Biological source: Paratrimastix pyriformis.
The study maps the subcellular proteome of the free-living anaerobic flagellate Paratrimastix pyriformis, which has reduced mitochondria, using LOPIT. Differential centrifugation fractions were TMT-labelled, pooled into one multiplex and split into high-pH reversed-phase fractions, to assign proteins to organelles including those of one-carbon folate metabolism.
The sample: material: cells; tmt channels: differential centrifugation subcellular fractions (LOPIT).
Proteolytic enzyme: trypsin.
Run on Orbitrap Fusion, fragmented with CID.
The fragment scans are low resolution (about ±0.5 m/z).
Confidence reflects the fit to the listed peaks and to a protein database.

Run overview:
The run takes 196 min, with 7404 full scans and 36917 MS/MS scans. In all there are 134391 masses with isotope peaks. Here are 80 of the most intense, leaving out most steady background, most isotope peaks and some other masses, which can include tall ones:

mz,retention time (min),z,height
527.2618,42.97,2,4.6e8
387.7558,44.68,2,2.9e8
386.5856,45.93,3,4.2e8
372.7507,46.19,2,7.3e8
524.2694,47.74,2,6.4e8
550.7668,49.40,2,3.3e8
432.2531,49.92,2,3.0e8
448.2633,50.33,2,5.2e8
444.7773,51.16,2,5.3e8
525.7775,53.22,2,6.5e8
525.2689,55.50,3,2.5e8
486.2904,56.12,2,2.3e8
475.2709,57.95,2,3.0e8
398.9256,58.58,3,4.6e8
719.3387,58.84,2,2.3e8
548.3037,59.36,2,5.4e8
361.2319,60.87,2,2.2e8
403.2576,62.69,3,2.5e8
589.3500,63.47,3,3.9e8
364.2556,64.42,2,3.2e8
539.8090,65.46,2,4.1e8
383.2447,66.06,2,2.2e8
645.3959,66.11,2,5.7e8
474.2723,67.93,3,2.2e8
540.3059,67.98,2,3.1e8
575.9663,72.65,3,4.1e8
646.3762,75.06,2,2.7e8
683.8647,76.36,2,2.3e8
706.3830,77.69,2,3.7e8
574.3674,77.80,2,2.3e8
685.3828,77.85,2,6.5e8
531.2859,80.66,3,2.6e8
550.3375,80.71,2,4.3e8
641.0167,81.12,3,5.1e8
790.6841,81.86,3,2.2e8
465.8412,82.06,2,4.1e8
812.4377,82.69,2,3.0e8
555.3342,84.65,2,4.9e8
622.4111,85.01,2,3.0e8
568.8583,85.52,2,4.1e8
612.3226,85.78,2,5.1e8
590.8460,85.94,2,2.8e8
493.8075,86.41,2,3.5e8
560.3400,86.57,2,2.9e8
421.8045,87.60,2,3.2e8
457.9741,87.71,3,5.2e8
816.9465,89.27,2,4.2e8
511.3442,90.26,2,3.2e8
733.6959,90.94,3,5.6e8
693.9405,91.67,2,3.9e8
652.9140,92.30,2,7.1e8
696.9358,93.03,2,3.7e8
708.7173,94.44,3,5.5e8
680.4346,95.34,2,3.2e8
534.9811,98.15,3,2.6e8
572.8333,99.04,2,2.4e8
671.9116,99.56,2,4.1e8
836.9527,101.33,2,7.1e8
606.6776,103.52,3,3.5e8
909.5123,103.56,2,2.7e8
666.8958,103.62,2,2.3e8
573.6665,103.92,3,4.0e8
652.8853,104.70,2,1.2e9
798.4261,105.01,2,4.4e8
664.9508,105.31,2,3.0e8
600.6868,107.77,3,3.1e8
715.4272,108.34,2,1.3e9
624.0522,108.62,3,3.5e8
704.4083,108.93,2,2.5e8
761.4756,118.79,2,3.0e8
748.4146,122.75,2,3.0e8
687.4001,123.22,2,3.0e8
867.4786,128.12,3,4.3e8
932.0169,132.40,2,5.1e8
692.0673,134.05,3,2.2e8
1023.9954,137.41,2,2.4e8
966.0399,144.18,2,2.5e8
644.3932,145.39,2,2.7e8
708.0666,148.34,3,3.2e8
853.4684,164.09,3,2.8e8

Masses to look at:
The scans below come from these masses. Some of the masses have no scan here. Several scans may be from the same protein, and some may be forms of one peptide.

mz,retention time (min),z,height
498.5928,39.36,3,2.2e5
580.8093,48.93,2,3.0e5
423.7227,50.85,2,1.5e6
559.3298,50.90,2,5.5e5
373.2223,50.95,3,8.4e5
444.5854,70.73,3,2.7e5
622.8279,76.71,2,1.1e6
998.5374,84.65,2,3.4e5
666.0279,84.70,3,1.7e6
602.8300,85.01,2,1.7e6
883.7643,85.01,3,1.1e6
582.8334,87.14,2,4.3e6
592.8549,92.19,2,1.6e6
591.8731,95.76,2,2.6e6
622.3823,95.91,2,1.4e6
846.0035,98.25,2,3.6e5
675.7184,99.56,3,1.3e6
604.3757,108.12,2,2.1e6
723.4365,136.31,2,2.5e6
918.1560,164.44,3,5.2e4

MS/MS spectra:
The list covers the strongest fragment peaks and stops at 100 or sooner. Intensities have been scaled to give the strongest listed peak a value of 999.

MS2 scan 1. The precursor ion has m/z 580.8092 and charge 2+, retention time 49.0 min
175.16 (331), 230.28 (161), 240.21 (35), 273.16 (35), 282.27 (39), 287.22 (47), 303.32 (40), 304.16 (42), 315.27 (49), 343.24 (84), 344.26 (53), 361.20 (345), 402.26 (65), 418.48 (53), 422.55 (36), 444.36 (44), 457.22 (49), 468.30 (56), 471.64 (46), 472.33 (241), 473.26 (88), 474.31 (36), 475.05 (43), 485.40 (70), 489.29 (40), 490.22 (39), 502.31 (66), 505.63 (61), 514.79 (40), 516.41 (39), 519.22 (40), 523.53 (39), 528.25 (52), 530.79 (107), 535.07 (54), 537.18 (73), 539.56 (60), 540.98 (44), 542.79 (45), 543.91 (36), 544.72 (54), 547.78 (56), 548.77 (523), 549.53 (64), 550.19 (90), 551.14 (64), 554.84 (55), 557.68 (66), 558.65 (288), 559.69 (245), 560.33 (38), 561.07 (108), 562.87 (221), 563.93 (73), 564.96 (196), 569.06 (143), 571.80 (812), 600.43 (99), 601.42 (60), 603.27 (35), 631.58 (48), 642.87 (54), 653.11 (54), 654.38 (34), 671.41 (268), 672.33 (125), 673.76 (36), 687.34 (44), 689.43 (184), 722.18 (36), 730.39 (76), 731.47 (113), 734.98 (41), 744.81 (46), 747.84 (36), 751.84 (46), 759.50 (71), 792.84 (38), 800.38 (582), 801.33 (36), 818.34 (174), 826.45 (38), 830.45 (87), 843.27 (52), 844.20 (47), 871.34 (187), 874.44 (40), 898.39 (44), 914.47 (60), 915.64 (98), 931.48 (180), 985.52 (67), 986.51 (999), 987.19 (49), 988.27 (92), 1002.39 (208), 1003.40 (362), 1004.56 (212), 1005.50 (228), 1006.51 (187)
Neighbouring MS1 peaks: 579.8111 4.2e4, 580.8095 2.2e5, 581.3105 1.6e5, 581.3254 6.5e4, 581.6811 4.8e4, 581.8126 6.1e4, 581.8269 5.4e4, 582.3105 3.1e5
Assignment: (tmt)-LEQAEADR
Match confidence: 0.99
Runners-up: none
Annotated peaks: y1 (175.16), y2-17 (273.16), a1 (315.27), b1 (343.24), y3 (361.20), a2 (444.36), b2 (472.33), b2 isotope (473.26), precursor-18(2+) (571.80), b3 (600.43), b4-17 (654.38), b4 (671.41), y6 (689.43), b5 (800.38), y7 (818.34), b6 (871.34), b7 (986.51)

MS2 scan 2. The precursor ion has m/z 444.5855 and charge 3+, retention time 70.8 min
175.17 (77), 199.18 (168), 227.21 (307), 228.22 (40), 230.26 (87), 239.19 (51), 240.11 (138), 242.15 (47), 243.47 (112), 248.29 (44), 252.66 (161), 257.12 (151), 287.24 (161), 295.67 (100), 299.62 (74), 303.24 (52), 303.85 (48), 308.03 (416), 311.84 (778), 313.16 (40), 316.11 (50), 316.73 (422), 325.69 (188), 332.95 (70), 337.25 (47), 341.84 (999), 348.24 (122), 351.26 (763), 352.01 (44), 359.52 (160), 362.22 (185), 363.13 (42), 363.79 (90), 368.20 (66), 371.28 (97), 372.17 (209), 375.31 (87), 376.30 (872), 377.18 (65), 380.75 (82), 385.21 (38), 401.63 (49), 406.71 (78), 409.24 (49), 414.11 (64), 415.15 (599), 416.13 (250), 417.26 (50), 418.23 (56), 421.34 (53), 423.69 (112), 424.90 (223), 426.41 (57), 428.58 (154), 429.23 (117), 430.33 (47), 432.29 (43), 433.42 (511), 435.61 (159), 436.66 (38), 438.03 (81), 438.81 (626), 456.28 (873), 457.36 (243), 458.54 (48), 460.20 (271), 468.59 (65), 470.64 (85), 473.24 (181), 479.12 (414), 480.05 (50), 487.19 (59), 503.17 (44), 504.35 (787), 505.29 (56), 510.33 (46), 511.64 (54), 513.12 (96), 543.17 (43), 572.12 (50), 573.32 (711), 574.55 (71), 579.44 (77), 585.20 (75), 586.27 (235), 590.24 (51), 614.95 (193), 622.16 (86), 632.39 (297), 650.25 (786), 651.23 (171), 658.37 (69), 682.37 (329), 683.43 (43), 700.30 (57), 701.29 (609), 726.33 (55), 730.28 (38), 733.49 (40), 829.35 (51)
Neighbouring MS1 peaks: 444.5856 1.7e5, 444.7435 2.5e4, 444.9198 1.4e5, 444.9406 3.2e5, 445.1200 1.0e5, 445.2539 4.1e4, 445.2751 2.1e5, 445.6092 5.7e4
Assignment: (tmt)-WPHPEPLAR
Match confidence: 0.75
Runners-up: none
Annotated peaks: y1 (175.17), b3(2+) (325.69), y6(2+) (341.84), y4 (456.28), y4 isotope (457.36), b2 (513.12), y5 (585.20), b3-18 (632.39), b3 (650.25), b3 isotope (651.23), y6 (682.37), y6 isotope (683.43)

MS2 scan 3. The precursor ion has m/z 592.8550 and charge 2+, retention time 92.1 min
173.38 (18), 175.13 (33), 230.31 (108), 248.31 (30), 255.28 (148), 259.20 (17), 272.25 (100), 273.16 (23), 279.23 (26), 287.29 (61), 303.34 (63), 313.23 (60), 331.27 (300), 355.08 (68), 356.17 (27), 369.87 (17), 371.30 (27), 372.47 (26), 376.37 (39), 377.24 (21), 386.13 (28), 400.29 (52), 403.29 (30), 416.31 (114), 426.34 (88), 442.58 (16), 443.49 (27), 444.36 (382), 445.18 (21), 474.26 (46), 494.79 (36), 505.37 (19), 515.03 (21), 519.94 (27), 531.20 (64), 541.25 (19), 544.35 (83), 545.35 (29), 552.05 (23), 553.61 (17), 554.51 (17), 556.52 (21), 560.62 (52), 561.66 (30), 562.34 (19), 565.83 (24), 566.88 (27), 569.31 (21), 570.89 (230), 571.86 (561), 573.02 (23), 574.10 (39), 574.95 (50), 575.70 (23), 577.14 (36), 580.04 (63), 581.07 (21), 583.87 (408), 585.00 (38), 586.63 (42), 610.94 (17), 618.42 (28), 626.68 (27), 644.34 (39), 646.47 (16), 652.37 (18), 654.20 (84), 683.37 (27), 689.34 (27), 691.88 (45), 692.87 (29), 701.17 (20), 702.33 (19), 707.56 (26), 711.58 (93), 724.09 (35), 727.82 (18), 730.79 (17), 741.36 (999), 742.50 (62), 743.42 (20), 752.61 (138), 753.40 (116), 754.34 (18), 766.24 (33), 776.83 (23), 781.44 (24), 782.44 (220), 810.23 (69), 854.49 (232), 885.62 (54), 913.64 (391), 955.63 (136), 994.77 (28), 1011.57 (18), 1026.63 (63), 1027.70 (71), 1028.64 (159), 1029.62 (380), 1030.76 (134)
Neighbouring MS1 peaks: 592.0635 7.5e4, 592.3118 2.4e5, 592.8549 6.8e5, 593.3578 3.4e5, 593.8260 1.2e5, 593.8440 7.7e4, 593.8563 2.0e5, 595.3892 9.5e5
Assignment: (tmt)-TIPLGAMPR
Match confidence: 0.99
Runners-up: none
Annotated peaks: y1 (175.13), y2-17 (255.28), y2 (272.25), a1 (303.34), b1 (331.27), y3 (403.29), a2 (416.31), b2-18 (426.34), b2 (444.36), b2 isotope (445.18), y4 (474.26), precursor-18(2+) (583.87), y6 (644.34), b5 (711.58), y7 (741.36), y7 isotope (742.50), b6 (782.44), y8 (854.49), a7 (885.62), b7 (913.64)

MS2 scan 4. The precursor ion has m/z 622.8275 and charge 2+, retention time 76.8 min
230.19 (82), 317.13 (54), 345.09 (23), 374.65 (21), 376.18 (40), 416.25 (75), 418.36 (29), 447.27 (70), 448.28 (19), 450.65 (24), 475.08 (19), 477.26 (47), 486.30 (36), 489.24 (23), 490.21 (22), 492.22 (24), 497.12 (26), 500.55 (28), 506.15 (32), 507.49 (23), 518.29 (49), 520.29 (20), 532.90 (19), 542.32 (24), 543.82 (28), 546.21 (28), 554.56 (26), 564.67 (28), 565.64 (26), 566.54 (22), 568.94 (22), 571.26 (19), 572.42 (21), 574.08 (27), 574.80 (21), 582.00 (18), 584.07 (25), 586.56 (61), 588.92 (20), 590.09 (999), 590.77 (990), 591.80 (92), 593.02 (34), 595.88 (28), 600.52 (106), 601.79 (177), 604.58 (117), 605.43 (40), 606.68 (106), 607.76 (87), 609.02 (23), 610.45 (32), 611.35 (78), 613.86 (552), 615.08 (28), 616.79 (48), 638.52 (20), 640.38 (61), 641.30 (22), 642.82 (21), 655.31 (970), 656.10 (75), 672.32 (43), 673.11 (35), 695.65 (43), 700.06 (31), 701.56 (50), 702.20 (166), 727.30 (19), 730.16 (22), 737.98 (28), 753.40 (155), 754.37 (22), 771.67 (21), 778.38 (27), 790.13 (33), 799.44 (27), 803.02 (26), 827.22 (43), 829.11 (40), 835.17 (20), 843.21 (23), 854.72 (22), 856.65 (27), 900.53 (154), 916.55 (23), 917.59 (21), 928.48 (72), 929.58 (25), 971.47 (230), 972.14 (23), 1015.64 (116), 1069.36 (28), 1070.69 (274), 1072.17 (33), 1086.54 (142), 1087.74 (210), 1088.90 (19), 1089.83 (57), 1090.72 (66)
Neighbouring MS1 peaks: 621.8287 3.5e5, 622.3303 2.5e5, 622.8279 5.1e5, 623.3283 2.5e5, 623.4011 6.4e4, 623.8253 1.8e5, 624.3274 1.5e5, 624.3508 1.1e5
Assignment: (tmt)-STGDYFAVR
Match confidence: 0.99
Runners-up: none
Annotated peaks: b1 (317.13), b2 (418.36), a3 (447.27), b4 (590.09), precursor-18(2+) (613.86), y5 (655.31), b5 (753.40), b5 isotope (754.37), b6 (900.53), y8 (928.48), y8 isotope (929.58), b7 (971.47), b8 (1070.69)

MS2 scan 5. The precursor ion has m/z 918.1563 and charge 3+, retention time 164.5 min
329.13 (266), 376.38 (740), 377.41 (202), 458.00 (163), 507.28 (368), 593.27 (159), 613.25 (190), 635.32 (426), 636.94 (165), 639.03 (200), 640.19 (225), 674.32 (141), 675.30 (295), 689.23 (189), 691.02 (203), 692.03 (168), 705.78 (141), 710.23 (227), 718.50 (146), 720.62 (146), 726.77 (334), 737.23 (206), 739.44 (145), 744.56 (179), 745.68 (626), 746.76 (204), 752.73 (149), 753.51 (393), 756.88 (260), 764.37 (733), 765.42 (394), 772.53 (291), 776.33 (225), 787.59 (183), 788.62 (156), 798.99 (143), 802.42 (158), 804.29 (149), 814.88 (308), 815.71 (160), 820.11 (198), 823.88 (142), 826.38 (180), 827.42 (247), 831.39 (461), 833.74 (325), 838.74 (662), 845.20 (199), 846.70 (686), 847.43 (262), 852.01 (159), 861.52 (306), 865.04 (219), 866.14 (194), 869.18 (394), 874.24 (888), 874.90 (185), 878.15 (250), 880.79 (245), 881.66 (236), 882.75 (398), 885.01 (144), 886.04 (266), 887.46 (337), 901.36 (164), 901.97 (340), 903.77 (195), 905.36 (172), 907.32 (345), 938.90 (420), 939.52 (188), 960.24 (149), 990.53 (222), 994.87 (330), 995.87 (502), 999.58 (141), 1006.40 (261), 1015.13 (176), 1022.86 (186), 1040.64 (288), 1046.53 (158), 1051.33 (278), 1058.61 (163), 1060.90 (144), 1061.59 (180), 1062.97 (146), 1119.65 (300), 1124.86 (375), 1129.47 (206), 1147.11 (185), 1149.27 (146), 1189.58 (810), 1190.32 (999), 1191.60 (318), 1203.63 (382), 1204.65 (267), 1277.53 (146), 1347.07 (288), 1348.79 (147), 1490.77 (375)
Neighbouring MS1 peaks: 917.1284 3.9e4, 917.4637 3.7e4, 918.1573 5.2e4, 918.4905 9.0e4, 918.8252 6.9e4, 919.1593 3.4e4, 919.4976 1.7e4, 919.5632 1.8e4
Assignment: (tmt)-EVTDVNELFASQEALLEQMK(tmt)
Match confidence: 0.99
Runners-up: none
Annotated peaks: y1 (376.38), y1 isotope (377.41), y2 (507.28), y3 (635.32), b4 or b10(2+) (674.32), y4 (764.37), y4 isotope (765.42), b13(2+) (846.70), y13(2+) (869.18), b6 (887.46), b15(2+) (938.90), y6 (990.53), b16(2+) (994.87), y7 (1061.59), b8 (1129.47), b19(2+) (1189.58)

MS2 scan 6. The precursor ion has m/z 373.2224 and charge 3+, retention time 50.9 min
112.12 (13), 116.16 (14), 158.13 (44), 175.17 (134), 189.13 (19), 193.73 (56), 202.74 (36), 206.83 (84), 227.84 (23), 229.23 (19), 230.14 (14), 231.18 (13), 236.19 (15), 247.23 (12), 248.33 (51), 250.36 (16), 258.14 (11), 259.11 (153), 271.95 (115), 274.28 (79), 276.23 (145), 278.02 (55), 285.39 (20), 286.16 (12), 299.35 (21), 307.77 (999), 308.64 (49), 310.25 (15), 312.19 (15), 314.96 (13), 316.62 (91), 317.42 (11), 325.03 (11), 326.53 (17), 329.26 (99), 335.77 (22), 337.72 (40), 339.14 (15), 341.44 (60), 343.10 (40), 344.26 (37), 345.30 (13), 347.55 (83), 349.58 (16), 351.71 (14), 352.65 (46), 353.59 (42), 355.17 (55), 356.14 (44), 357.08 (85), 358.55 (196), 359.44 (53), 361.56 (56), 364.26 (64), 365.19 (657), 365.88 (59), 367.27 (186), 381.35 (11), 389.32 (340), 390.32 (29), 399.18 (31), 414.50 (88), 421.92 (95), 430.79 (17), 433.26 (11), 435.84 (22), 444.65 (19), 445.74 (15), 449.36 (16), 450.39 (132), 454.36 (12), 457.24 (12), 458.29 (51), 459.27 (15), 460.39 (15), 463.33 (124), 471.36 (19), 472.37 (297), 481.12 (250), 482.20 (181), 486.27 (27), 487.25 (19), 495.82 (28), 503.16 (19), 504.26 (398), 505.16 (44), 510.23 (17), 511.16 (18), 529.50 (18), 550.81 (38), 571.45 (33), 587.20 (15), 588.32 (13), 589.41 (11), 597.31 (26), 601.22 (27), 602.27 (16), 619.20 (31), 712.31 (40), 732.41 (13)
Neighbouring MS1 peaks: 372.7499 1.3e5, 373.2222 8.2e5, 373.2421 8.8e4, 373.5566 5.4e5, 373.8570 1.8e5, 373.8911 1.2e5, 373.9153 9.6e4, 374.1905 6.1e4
Assignment: (tmt)-RIDDLTR
Match confidence: 0.99
Runners-up: none
Annotated peaks: y1 (175.17), y2-17 (259.11), y2 (276.23), b3(2+) (307.77), b4(2+) (365.19), y3 (389.32), y3 isotope (390.32), b5(2+) (421.92), b6-18(2+) (463.33), b6(2+) (472.37), y4 (504.26), y4 isotope (505.16)

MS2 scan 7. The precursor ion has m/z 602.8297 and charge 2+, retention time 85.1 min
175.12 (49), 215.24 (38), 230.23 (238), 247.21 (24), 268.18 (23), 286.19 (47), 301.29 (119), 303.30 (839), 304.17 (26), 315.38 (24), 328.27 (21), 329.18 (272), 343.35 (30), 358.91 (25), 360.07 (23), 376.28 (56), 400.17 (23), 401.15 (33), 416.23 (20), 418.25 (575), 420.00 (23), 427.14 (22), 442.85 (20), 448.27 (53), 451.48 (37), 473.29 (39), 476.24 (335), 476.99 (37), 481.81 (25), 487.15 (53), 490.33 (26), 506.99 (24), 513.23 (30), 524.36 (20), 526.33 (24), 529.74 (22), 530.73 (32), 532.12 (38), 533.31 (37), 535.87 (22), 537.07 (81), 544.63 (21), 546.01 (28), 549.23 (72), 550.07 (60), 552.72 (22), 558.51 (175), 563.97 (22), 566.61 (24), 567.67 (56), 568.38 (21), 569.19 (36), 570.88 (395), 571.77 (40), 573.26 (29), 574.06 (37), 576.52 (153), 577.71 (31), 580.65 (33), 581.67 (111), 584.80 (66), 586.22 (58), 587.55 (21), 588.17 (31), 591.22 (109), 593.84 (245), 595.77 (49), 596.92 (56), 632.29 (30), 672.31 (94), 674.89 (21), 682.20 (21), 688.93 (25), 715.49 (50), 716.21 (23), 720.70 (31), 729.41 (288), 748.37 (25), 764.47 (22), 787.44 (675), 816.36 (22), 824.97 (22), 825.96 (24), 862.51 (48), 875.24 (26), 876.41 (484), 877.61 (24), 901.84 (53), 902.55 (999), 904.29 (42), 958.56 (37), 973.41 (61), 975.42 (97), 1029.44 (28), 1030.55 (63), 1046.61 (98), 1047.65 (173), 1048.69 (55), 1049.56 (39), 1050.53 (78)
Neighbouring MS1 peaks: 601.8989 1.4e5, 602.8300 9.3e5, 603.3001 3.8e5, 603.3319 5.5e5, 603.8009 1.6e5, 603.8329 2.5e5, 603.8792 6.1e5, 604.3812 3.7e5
Assignment: (tmt)-VFPVDDAGR
Match confidence: 0.99
Runners-up: none
Annotated peaks: y1 (175.12), y3-17 (286.19), a1 (301.29), y3 (303.30), b1 (329.18), y4-18 (400.17), y4 (418.25), a2 (448.27), b2 (476.24), b3 (573.26), precursor-18(2+) (593.84), y6 (632.29), b4 (672.31), y7 (729.41), b5 (787.44), y8 (876.41), b6 (902.55), b7 (973.41), b8 (1030.55)

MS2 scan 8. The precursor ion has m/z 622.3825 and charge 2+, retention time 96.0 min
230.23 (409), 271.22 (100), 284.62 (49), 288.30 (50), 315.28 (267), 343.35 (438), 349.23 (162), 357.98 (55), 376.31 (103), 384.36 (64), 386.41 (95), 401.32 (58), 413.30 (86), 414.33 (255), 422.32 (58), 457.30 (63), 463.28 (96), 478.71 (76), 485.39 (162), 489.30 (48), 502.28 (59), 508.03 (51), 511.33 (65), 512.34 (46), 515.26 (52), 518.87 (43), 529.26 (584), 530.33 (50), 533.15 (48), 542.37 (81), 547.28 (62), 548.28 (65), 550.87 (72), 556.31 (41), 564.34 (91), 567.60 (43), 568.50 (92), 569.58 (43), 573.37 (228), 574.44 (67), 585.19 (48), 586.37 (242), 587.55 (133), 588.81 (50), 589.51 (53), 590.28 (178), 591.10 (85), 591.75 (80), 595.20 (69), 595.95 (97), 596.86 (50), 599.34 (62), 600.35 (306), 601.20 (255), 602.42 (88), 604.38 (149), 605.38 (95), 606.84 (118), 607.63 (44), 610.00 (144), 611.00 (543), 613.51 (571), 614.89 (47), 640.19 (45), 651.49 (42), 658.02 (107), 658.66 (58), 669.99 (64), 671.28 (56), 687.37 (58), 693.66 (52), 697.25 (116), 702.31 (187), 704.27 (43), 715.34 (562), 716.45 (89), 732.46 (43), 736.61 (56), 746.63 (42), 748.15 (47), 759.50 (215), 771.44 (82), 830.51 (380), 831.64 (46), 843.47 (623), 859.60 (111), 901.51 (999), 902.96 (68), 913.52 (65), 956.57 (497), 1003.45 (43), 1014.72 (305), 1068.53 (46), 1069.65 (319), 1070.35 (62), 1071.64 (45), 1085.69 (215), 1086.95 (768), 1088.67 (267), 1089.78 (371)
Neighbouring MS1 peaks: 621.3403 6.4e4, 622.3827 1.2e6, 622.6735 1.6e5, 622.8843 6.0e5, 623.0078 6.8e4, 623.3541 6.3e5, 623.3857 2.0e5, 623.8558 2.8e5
Assignment: (tmt)-LAATEQLLR
Match confidence: 0.99
Runners-up: none
Annotated peaks: y2-17 (271.22), y2 (288.30), a1 (315.28), b1 (343.35), y3-17 (384.36), a2 (386.41), y3 (401.32), b2 (414.33), a3 (457.30), b3 (485.39), y4-18 (511.33), y4 (529.26), y4 isotope (530.33), b4 (586.37), precursor-18(2+) (613.51), b5 (715.34), b5 isotope (716.45), y6 (759.50), y7 (830.51), y7 isotope (831.64), b6 (843.47), y8 (901.51), b7 (956.57), b8 (1069.65)

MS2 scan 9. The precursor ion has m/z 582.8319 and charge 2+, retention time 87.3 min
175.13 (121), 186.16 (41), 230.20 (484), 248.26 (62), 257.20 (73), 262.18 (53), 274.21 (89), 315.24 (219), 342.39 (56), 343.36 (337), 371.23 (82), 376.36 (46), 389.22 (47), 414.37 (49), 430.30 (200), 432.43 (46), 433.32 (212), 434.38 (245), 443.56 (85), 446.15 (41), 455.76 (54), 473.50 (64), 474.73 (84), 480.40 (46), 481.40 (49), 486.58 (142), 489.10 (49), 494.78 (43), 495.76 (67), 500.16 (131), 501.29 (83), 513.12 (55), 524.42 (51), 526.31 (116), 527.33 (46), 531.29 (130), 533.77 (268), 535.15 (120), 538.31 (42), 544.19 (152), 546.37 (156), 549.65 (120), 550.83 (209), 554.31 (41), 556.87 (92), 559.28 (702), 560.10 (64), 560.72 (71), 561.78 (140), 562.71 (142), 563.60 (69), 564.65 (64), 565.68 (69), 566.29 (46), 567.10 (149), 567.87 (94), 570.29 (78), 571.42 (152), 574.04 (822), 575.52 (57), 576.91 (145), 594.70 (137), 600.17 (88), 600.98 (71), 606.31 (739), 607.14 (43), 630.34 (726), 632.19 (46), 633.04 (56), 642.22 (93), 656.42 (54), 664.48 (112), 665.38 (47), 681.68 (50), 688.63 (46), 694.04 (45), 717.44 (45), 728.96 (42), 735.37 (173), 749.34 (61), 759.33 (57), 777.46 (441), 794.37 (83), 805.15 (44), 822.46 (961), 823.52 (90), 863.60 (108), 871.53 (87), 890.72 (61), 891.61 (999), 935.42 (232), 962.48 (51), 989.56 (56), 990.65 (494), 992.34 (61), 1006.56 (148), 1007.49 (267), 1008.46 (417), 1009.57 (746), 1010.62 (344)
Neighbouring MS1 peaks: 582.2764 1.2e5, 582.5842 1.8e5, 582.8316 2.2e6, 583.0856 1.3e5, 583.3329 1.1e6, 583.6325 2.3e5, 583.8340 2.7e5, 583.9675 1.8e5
Assignment: (tmt)-LSEAFNVR
Match confidence: 0.99
Runners-up: none
Annotated peaks: y1 (175.13), y2-17 (257.20), y2 (274.21), a1 (315.24), b1 (343.36), y3-17 (371.23), b2 (430.30), a3 (531.29), b3 (559.28), b3 isotope (560.10), precursor-18(2+) (574.04), y5 (606.31), y5 isotope (607.14), b4 (630.34), y6-18 (717.44), y6 (735.37), b5 (777.46), y7 (822.46), y7 isotope (823.52), b6 (891.61), b7 (990.65)

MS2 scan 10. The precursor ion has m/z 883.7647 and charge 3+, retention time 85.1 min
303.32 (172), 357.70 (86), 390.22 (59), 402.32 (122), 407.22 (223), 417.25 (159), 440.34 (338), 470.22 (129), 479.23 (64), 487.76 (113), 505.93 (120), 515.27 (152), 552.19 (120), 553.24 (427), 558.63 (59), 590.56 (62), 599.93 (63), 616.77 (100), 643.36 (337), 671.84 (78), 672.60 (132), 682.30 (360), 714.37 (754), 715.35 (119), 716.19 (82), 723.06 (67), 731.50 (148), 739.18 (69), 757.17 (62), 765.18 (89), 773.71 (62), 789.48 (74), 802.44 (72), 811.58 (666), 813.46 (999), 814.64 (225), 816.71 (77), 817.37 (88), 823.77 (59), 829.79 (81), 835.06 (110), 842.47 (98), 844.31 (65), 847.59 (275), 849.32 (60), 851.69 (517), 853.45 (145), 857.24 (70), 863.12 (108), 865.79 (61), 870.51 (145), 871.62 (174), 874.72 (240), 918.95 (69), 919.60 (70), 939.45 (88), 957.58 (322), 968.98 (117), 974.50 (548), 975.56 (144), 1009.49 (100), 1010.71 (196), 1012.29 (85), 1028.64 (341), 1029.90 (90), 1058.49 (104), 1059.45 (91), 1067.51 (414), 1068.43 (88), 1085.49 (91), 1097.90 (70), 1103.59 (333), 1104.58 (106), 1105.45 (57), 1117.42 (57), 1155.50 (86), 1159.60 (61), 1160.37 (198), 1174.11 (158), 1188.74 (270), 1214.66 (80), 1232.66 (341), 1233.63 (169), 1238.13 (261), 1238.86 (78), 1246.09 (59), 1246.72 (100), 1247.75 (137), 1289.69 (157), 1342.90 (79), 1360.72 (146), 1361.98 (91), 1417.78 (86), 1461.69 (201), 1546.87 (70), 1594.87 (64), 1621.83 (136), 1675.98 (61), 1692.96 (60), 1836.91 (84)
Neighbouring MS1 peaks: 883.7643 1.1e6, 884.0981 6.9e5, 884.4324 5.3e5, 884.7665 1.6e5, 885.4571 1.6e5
Assignment: (tmt)-TALQAVGSAC(cam)TQEEYEELHQR
Match confidence: 0.99
Runners-up: none
Annotated peaks: y2 or a1 (303.32), b2 (402.32), y3 (440.34), y7(2+) (487.76), b3 (515.27), y8(2+) (552.19), y4 (553.24), y9(2+) (616.77), b4 (643.36), y10-18(2+) (671.84), y5 (682.30), b5 (714.37), b5 isotope (715.35), y11(2+) (731.50), b13-18(2+) (765.18), y12-18(2+) (802.44), y6 or y12(2+) (811.58), b6 (813.46), b6 isotope (814.64), a7 (842.47), b7-17 (853.45), b7 (870.51), y15(2+) (918.95), b8-18 (939.45), b8 (957.58), y7 (974.50), y7 isotope (975.56), b9-18 (1010.71), b9 (1028.64), y8-18 (1085.49), y8 (1103.59), y8 isotope (1104.58), y20(2+) (1160.37), b19(2+) (1174.11), b10 (1188.74), y9-18 (1214.66), y9 (1232.66), y9 isotope (1233.63), b20(2+) (1238.13), b11 (1289.69), y10 (1360.72), b12 (1417.78), y11 (1461.69), b13 (1546.87), y12 (1621.83), b14 (1675.98), y13 (1692.96), y15 (1836.91)

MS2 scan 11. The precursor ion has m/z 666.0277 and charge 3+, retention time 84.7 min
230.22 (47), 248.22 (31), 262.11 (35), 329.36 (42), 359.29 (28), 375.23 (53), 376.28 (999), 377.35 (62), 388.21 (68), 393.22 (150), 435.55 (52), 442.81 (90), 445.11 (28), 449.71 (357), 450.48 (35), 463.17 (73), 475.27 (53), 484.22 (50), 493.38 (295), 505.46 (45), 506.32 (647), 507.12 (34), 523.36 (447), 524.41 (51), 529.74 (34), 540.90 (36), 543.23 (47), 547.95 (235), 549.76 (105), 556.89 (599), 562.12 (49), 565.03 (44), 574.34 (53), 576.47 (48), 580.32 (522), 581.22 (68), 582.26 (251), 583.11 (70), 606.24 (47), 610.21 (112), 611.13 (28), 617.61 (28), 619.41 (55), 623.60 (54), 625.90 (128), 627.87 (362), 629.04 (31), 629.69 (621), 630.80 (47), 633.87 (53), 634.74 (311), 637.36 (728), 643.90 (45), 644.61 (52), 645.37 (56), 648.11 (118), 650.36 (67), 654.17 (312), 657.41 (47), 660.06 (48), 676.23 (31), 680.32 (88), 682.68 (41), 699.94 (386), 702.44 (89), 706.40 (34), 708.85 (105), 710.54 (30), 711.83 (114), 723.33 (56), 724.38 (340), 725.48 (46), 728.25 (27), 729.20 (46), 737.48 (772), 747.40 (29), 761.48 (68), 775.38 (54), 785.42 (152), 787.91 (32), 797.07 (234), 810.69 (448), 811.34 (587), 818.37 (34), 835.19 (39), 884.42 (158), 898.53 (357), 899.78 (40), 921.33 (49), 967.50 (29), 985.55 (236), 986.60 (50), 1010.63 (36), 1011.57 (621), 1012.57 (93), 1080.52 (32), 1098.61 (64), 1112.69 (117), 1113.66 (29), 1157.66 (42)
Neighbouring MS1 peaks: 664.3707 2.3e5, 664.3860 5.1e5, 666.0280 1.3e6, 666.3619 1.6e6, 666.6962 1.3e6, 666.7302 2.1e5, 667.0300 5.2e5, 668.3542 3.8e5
Assignment: (tmt)-QGQNQIITC(cam)SGGFK(tmt)
Match confidence: 0.99
Runners-up: none
Annotated peaks: y1-17 (359.29), y1 (376.28), y1 isotope (377.35), b5(2+) (393.22), y6(2+) (442.81), y7(2+) (493.38), b7(2+) (506.32), y2 (523.36), y2 isotope (524.41), b3 (543.23), b8-18(2+) (547.95), y8(2+) (549.76), b8(2+) (556.89), y3 (580.32), y3 isotope (581.22), y4-18 (619.41), b9-18(2+) (627.87), y4 (637.36), b4 (657.41), b10(2+) (680.32), b11-18(2+) (699.94), y5-18 (706.40), b11(2+) (708.85), y5 (724.38), y5 isotope (725.48), b12(2+) (737.48), b5 (785.42), b13(2+) (811.34), y6 (884.42), b6 (898.53), y7 (985.55), y7 isotope (986.60), b7 (1011.57), b7 isotope (1012.57), y8 (1098.61), b8 (1112.69), b8 isotope (1113.66)

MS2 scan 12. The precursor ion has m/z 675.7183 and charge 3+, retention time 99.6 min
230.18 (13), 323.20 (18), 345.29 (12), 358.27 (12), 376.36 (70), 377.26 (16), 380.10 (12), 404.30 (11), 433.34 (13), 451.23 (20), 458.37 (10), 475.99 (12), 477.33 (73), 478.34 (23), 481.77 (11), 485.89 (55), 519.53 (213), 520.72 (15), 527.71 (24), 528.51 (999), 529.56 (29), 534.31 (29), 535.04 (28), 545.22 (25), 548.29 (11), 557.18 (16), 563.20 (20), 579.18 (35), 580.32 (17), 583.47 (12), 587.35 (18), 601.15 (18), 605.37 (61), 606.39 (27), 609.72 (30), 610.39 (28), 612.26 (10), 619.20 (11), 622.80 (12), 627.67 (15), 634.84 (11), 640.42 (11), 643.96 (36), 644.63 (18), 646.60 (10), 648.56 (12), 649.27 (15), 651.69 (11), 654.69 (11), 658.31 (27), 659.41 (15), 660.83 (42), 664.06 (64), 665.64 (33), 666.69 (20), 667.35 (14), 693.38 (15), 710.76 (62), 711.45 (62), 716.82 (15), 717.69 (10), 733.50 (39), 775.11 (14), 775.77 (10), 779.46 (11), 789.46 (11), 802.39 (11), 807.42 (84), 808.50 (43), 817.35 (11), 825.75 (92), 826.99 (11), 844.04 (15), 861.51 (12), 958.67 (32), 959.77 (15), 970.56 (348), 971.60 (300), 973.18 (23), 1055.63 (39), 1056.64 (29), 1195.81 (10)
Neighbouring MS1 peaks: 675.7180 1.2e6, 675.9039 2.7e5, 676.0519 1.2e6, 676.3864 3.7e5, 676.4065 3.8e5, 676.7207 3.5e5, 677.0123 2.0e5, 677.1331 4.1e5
Assignment: (tmt)-TIISYYPPQGAQTK(tmt)
Match confidence: 0.99
Runners-up: none
Annotated peaks: y1 (376.36), y1 isotope (377.26), y2 (477.33), y2 isotope (478.34), y8-18(2+) (519.53), y8(2+) (528.51), b7(2+) (534.31), y3 (605.37), y3 isotope (606.39), y5 (733.50), b5 (807.42), b5 isotope (808.50), b13(2+) (825.75), y7 (958.67), y7 isotope (959.77), b6 (970.56), y8 (1055.63), y8 isotope (1056.64)

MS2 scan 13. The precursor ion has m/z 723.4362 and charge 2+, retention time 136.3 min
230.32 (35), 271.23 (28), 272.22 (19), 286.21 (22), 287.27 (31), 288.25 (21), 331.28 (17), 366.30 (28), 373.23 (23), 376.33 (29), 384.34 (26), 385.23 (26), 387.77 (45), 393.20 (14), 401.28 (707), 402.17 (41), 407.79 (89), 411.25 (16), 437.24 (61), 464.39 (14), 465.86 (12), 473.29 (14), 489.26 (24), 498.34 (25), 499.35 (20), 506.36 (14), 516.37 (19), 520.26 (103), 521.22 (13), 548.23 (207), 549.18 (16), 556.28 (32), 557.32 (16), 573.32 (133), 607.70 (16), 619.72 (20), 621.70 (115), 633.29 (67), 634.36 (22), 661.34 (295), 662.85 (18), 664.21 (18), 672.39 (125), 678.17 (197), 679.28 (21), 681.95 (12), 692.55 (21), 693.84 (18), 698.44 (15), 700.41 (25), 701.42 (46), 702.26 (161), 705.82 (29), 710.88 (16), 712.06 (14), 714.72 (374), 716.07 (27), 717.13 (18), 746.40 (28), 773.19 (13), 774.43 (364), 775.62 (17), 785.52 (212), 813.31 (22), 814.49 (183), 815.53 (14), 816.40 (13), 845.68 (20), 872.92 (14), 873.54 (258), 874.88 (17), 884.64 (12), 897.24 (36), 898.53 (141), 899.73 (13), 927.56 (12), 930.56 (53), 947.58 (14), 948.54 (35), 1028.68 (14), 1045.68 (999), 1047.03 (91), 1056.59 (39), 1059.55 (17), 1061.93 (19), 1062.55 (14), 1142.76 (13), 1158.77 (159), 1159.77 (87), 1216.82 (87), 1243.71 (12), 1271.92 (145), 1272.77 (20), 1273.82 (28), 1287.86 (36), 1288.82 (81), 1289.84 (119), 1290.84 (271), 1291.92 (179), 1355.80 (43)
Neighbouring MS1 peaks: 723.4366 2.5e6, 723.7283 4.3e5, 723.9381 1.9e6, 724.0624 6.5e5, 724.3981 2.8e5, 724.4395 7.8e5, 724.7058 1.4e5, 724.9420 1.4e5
Assignment: (tmt)-GNFILVGDLIR
Match confidence: 0.99
Runners-up: none
Annotated peaks: y2-17 (271.23), y2 (288.25), a2 (373.23), y3 or b2 (401.28), y4-18 (498.34), a3 (520.26), b3 (548.23), b3 isotope (549.18), y5-17 (556.28), y5 (573.32), a4 (633.29), b4 (661.34), y6 (672.39), precursor-18(2+) (714.72), b5 (774.43), b5 isotope (775.62), y7 (785.52), b6 (873.54), y8 (898.53), b7 (930.56), y9 (1045.68), b9 (1158.77), b10 (1271.92), b10 isotope (1272.77)

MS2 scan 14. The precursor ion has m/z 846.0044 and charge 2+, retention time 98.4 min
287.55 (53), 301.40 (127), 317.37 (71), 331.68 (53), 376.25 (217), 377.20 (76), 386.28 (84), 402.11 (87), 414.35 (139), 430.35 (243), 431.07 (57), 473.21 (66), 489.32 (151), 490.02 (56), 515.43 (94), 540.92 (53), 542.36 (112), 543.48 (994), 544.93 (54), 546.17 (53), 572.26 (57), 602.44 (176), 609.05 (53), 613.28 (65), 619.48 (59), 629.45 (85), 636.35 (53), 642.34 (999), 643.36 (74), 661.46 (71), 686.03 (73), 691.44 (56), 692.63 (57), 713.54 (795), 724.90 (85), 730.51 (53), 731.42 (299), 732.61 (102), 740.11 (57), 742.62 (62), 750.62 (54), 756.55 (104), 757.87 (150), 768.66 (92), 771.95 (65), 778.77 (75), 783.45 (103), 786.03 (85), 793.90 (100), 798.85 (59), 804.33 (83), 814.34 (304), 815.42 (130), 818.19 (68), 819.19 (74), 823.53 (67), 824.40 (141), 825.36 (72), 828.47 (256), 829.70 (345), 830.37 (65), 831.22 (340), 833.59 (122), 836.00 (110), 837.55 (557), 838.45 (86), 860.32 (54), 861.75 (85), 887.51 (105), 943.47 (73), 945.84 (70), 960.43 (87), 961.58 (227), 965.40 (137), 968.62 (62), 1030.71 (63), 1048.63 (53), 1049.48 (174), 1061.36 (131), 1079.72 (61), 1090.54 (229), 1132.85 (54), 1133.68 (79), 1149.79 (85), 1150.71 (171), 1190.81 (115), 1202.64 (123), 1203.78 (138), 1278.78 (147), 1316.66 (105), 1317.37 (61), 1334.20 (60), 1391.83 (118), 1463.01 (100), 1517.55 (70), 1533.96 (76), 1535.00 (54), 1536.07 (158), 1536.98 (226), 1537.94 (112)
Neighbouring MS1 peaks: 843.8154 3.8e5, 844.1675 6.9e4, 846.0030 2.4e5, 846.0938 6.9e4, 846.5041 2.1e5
Assignment: (tmt)-ALQTSTEEILK(tmt)
Match confidence: 0.99
Runners-up: none
Annotated peaks: y1 (376.25), y1 isotope (377.20), a2 (386.28), b2 (414.35), y2 (489.32), b3 (542.36), y3 (602.44), b4 (643.36), b5 (730.51), y4 (731.42), y4 isotope (732.61), b6-17 (814.34), b6-17 isotope (815.42), b7 (960.43), y6 (961.58), y7-18 (1030.71), y7 (1048.63), b9 (1202.64)

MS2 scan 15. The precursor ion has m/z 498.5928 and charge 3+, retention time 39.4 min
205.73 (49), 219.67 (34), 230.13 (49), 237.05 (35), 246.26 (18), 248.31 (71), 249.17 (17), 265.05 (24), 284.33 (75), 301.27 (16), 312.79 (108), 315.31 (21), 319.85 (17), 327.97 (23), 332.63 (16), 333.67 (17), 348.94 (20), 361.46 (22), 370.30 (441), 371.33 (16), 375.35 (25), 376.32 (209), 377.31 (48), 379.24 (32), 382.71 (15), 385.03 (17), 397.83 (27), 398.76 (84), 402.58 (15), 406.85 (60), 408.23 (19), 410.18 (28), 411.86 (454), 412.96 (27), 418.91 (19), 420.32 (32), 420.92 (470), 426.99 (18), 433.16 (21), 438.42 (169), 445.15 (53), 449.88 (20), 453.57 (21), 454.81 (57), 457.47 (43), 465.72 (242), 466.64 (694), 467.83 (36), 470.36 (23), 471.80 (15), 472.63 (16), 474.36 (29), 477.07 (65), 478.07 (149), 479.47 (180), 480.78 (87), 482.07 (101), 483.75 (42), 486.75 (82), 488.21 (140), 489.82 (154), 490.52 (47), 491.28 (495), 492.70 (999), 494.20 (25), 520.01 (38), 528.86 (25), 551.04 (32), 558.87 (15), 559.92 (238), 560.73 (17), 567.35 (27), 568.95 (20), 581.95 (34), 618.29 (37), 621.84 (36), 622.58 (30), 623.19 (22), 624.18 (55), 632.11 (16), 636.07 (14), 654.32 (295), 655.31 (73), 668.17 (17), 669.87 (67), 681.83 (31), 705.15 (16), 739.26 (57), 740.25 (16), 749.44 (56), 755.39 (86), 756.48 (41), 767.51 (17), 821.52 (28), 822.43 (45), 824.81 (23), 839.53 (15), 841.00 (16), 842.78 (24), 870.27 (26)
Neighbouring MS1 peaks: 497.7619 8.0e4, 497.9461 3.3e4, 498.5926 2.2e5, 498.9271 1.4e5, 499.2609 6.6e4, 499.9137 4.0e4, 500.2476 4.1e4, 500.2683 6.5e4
Assignment: (tmt)-AHEGDTYDK(tmt)
Match confidence: 0.99
Runners-up: none
Annotated peaks: b4(2+) (312.79), b5(2+) (370.30), y1 (376.32), y1 isotope (377.31), y8(3+) (398.76), b6-18(2+) (411.86), b6(2+) (420.92), y2 (491.28), precursor-18(3+) (492.70), b8(2+) (559.92), b3 (567.35), y3 (654.32), y3 isotope (655.31), b5 (739.26), b5 isotope (740.25), y4 (755.39), y4 isotope (756.48)

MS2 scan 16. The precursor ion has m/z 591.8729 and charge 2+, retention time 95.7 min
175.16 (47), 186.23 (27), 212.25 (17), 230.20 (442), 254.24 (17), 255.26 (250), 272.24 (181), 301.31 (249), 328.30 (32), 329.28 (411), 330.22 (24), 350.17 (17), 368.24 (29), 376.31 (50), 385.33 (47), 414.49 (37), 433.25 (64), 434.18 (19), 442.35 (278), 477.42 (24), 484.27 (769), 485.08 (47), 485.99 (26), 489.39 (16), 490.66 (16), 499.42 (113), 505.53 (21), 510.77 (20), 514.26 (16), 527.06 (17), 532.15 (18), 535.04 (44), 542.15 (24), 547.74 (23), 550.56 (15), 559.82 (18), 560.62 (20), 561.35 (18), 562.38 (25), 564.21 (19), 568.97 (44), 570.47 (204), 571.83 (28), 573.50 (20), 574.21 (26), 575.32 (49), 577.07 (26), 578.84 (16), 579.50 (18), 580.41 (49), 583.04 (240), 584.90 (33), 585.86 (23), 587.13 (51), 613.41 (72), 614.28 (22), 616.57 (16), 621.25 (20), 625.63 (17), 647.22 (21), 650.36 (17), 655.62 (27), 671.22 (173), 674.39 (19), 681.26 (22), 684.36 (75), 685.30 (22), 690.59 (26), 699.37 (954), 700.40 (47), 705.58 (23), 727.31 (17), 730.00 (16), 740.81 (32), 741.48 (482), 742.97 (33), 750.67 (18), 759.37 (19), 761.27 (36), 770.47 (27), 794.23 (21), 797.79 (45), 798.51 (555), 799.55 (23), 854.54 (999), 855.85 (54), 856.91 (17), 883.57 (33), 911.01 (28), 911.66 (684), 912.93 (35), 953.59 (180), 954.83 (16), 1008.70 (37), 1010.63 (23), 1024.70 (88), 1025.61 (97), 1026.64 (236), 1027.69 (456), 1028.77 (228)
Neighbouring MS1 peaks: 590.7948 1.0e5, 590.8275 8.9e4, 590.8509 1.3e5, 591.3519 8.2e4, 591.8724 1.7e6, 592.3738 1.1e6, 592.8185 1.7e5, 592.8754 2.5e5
Assignment: (tmt)-VLGAEVIPR
Match confidence: 0.99
Runners-up: none
Annotated peaks: y1 (175.16), y2-17 (255.26), y2 (272.24), a1 (301.31), b1 (329.28), y3-17 (368.24), y3 (385.33), b2 (442.35), y4 (484.27), y4 isotope (485.08), b3 (499.42), b4 (570.47), precursor-18(2+) (583.04), y5 (613.41), y5 isotope (614.28), y6 (684.36), y6 isotope (685.30), b5 (699.37), b5 isotope (700.40), y7 (741.48), b6 (798.51), b6 isotope (799.55), y8 (854.54), a7 (883.57), b7 (911.66), b8 (1008.70)

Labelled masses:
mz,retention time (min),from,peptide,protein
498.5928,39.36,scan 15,(tmt)-AHEGDTYDK(tmt),DNA damage-binding protein 1 (A0ABQ8UL21)
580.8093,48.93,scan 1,(tmt)-LEQAEADR,Uncharacterized protein (A0ABQ8UX58)
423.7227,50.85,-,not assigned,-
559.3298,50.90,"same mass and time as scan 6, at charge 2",(tmt)-RIDDLTR,DNA damage-binding protein 1 (A0ABQ8UL21)
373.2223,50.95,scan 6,(tmt)-RIDDLTR,DNA damage-binding protein 1 (A0ABQ8UL21)
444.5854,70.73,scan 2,(tmt)-WPHPEPLAR (uncertain),"Uncharacterized protein (A0ABQ8USZ1), if the peptide is right"
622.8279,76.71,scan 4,(tmt)-STGDYFAVR,Uncharacterized protein (A0ABQ8USZ1)
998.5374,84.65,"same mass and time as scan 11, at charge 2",(tmt)-QGQNQIITC(cam)SGGFK(tmt),DNA damage-binding protein 1 (A0ABQ8UL21)
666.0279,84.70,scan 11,(tmt)-QGQNQIITC(cam)SGGFK(tmt),DNA damage-binding protein 1 (A0ABQ8UL21)
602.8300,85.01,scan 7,(tmt)-VFPVDDAGR,Uncharacterized protein (A0ABQ8USZ1)
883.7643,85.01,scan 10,(tmt)-TALQAVGSAC(cam)TQEEYEELHQR,Uncharacterized protein (A0ABQ8UX58)
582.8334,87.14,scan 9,(tmt)-LSEAFNVR,DNA damage-binding protein 1 (A0ABQ8UL21)
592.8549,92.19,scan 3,(tmt)-TIPLGAMPR,DNA damage-binding protein 1 (A0ABQ8UL21)
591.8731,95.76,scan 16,(tmt)-VLGAEVIPR,DNA damage-binding protein 1 (A0ABQ8UL21)
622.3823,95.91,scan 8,(tmt)-LAATEQLLR,Uncharacterized protein (A0ABQ8UX58)
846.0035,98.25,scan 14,(tmt)-ALQTSTEEILK(tmt),DNA damage-binding protein 1 (A0ABQ8UL21)
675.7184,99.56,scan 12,(tmt)-TIISYYPPQGAQTK(tmt),DNA damage-binding protein 1 (A0ABQ8UL21)
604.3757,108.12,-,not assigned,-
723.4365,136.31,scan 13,(tmt)-GNFILVGDLIR,DNA damage-binding protein 1 (A0ABQ8UL21)
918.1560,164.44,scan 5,(tmt)-EVTDVNELFASQEALLEQMK(tmt),Uncharacterized protein (A0ABQ8UX58)

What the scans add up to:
- Scans 1, 5, 8 and 10: 4 peptides of Uncharacterized protein (PAPYR_306, A0ABQ8UX58). These scans cover residues 153-173, 471-478, 554-562 and 628-647 of its 728 residues.
- Scans 3, 6, 9, 11, 12, 13, 14, 15 and 16: 9 peptides of DNA damage-binding protein 1 (PAPYR_6140, A0ABQ8UL21). These scans cover residues 147-154, 226-239, 390-403, 435-443, 630-638, 763-771, 967-977 and 1156-1173 of its 1175 residues.
- Scans 4 and 7: 2 peptides of Uncharacterized protein (PAPYR_1760, A0ABQ8USZ1). These scans cover residues 541-549 and 1177-1185 of its 2083 residues. Scan 2 may belong here too.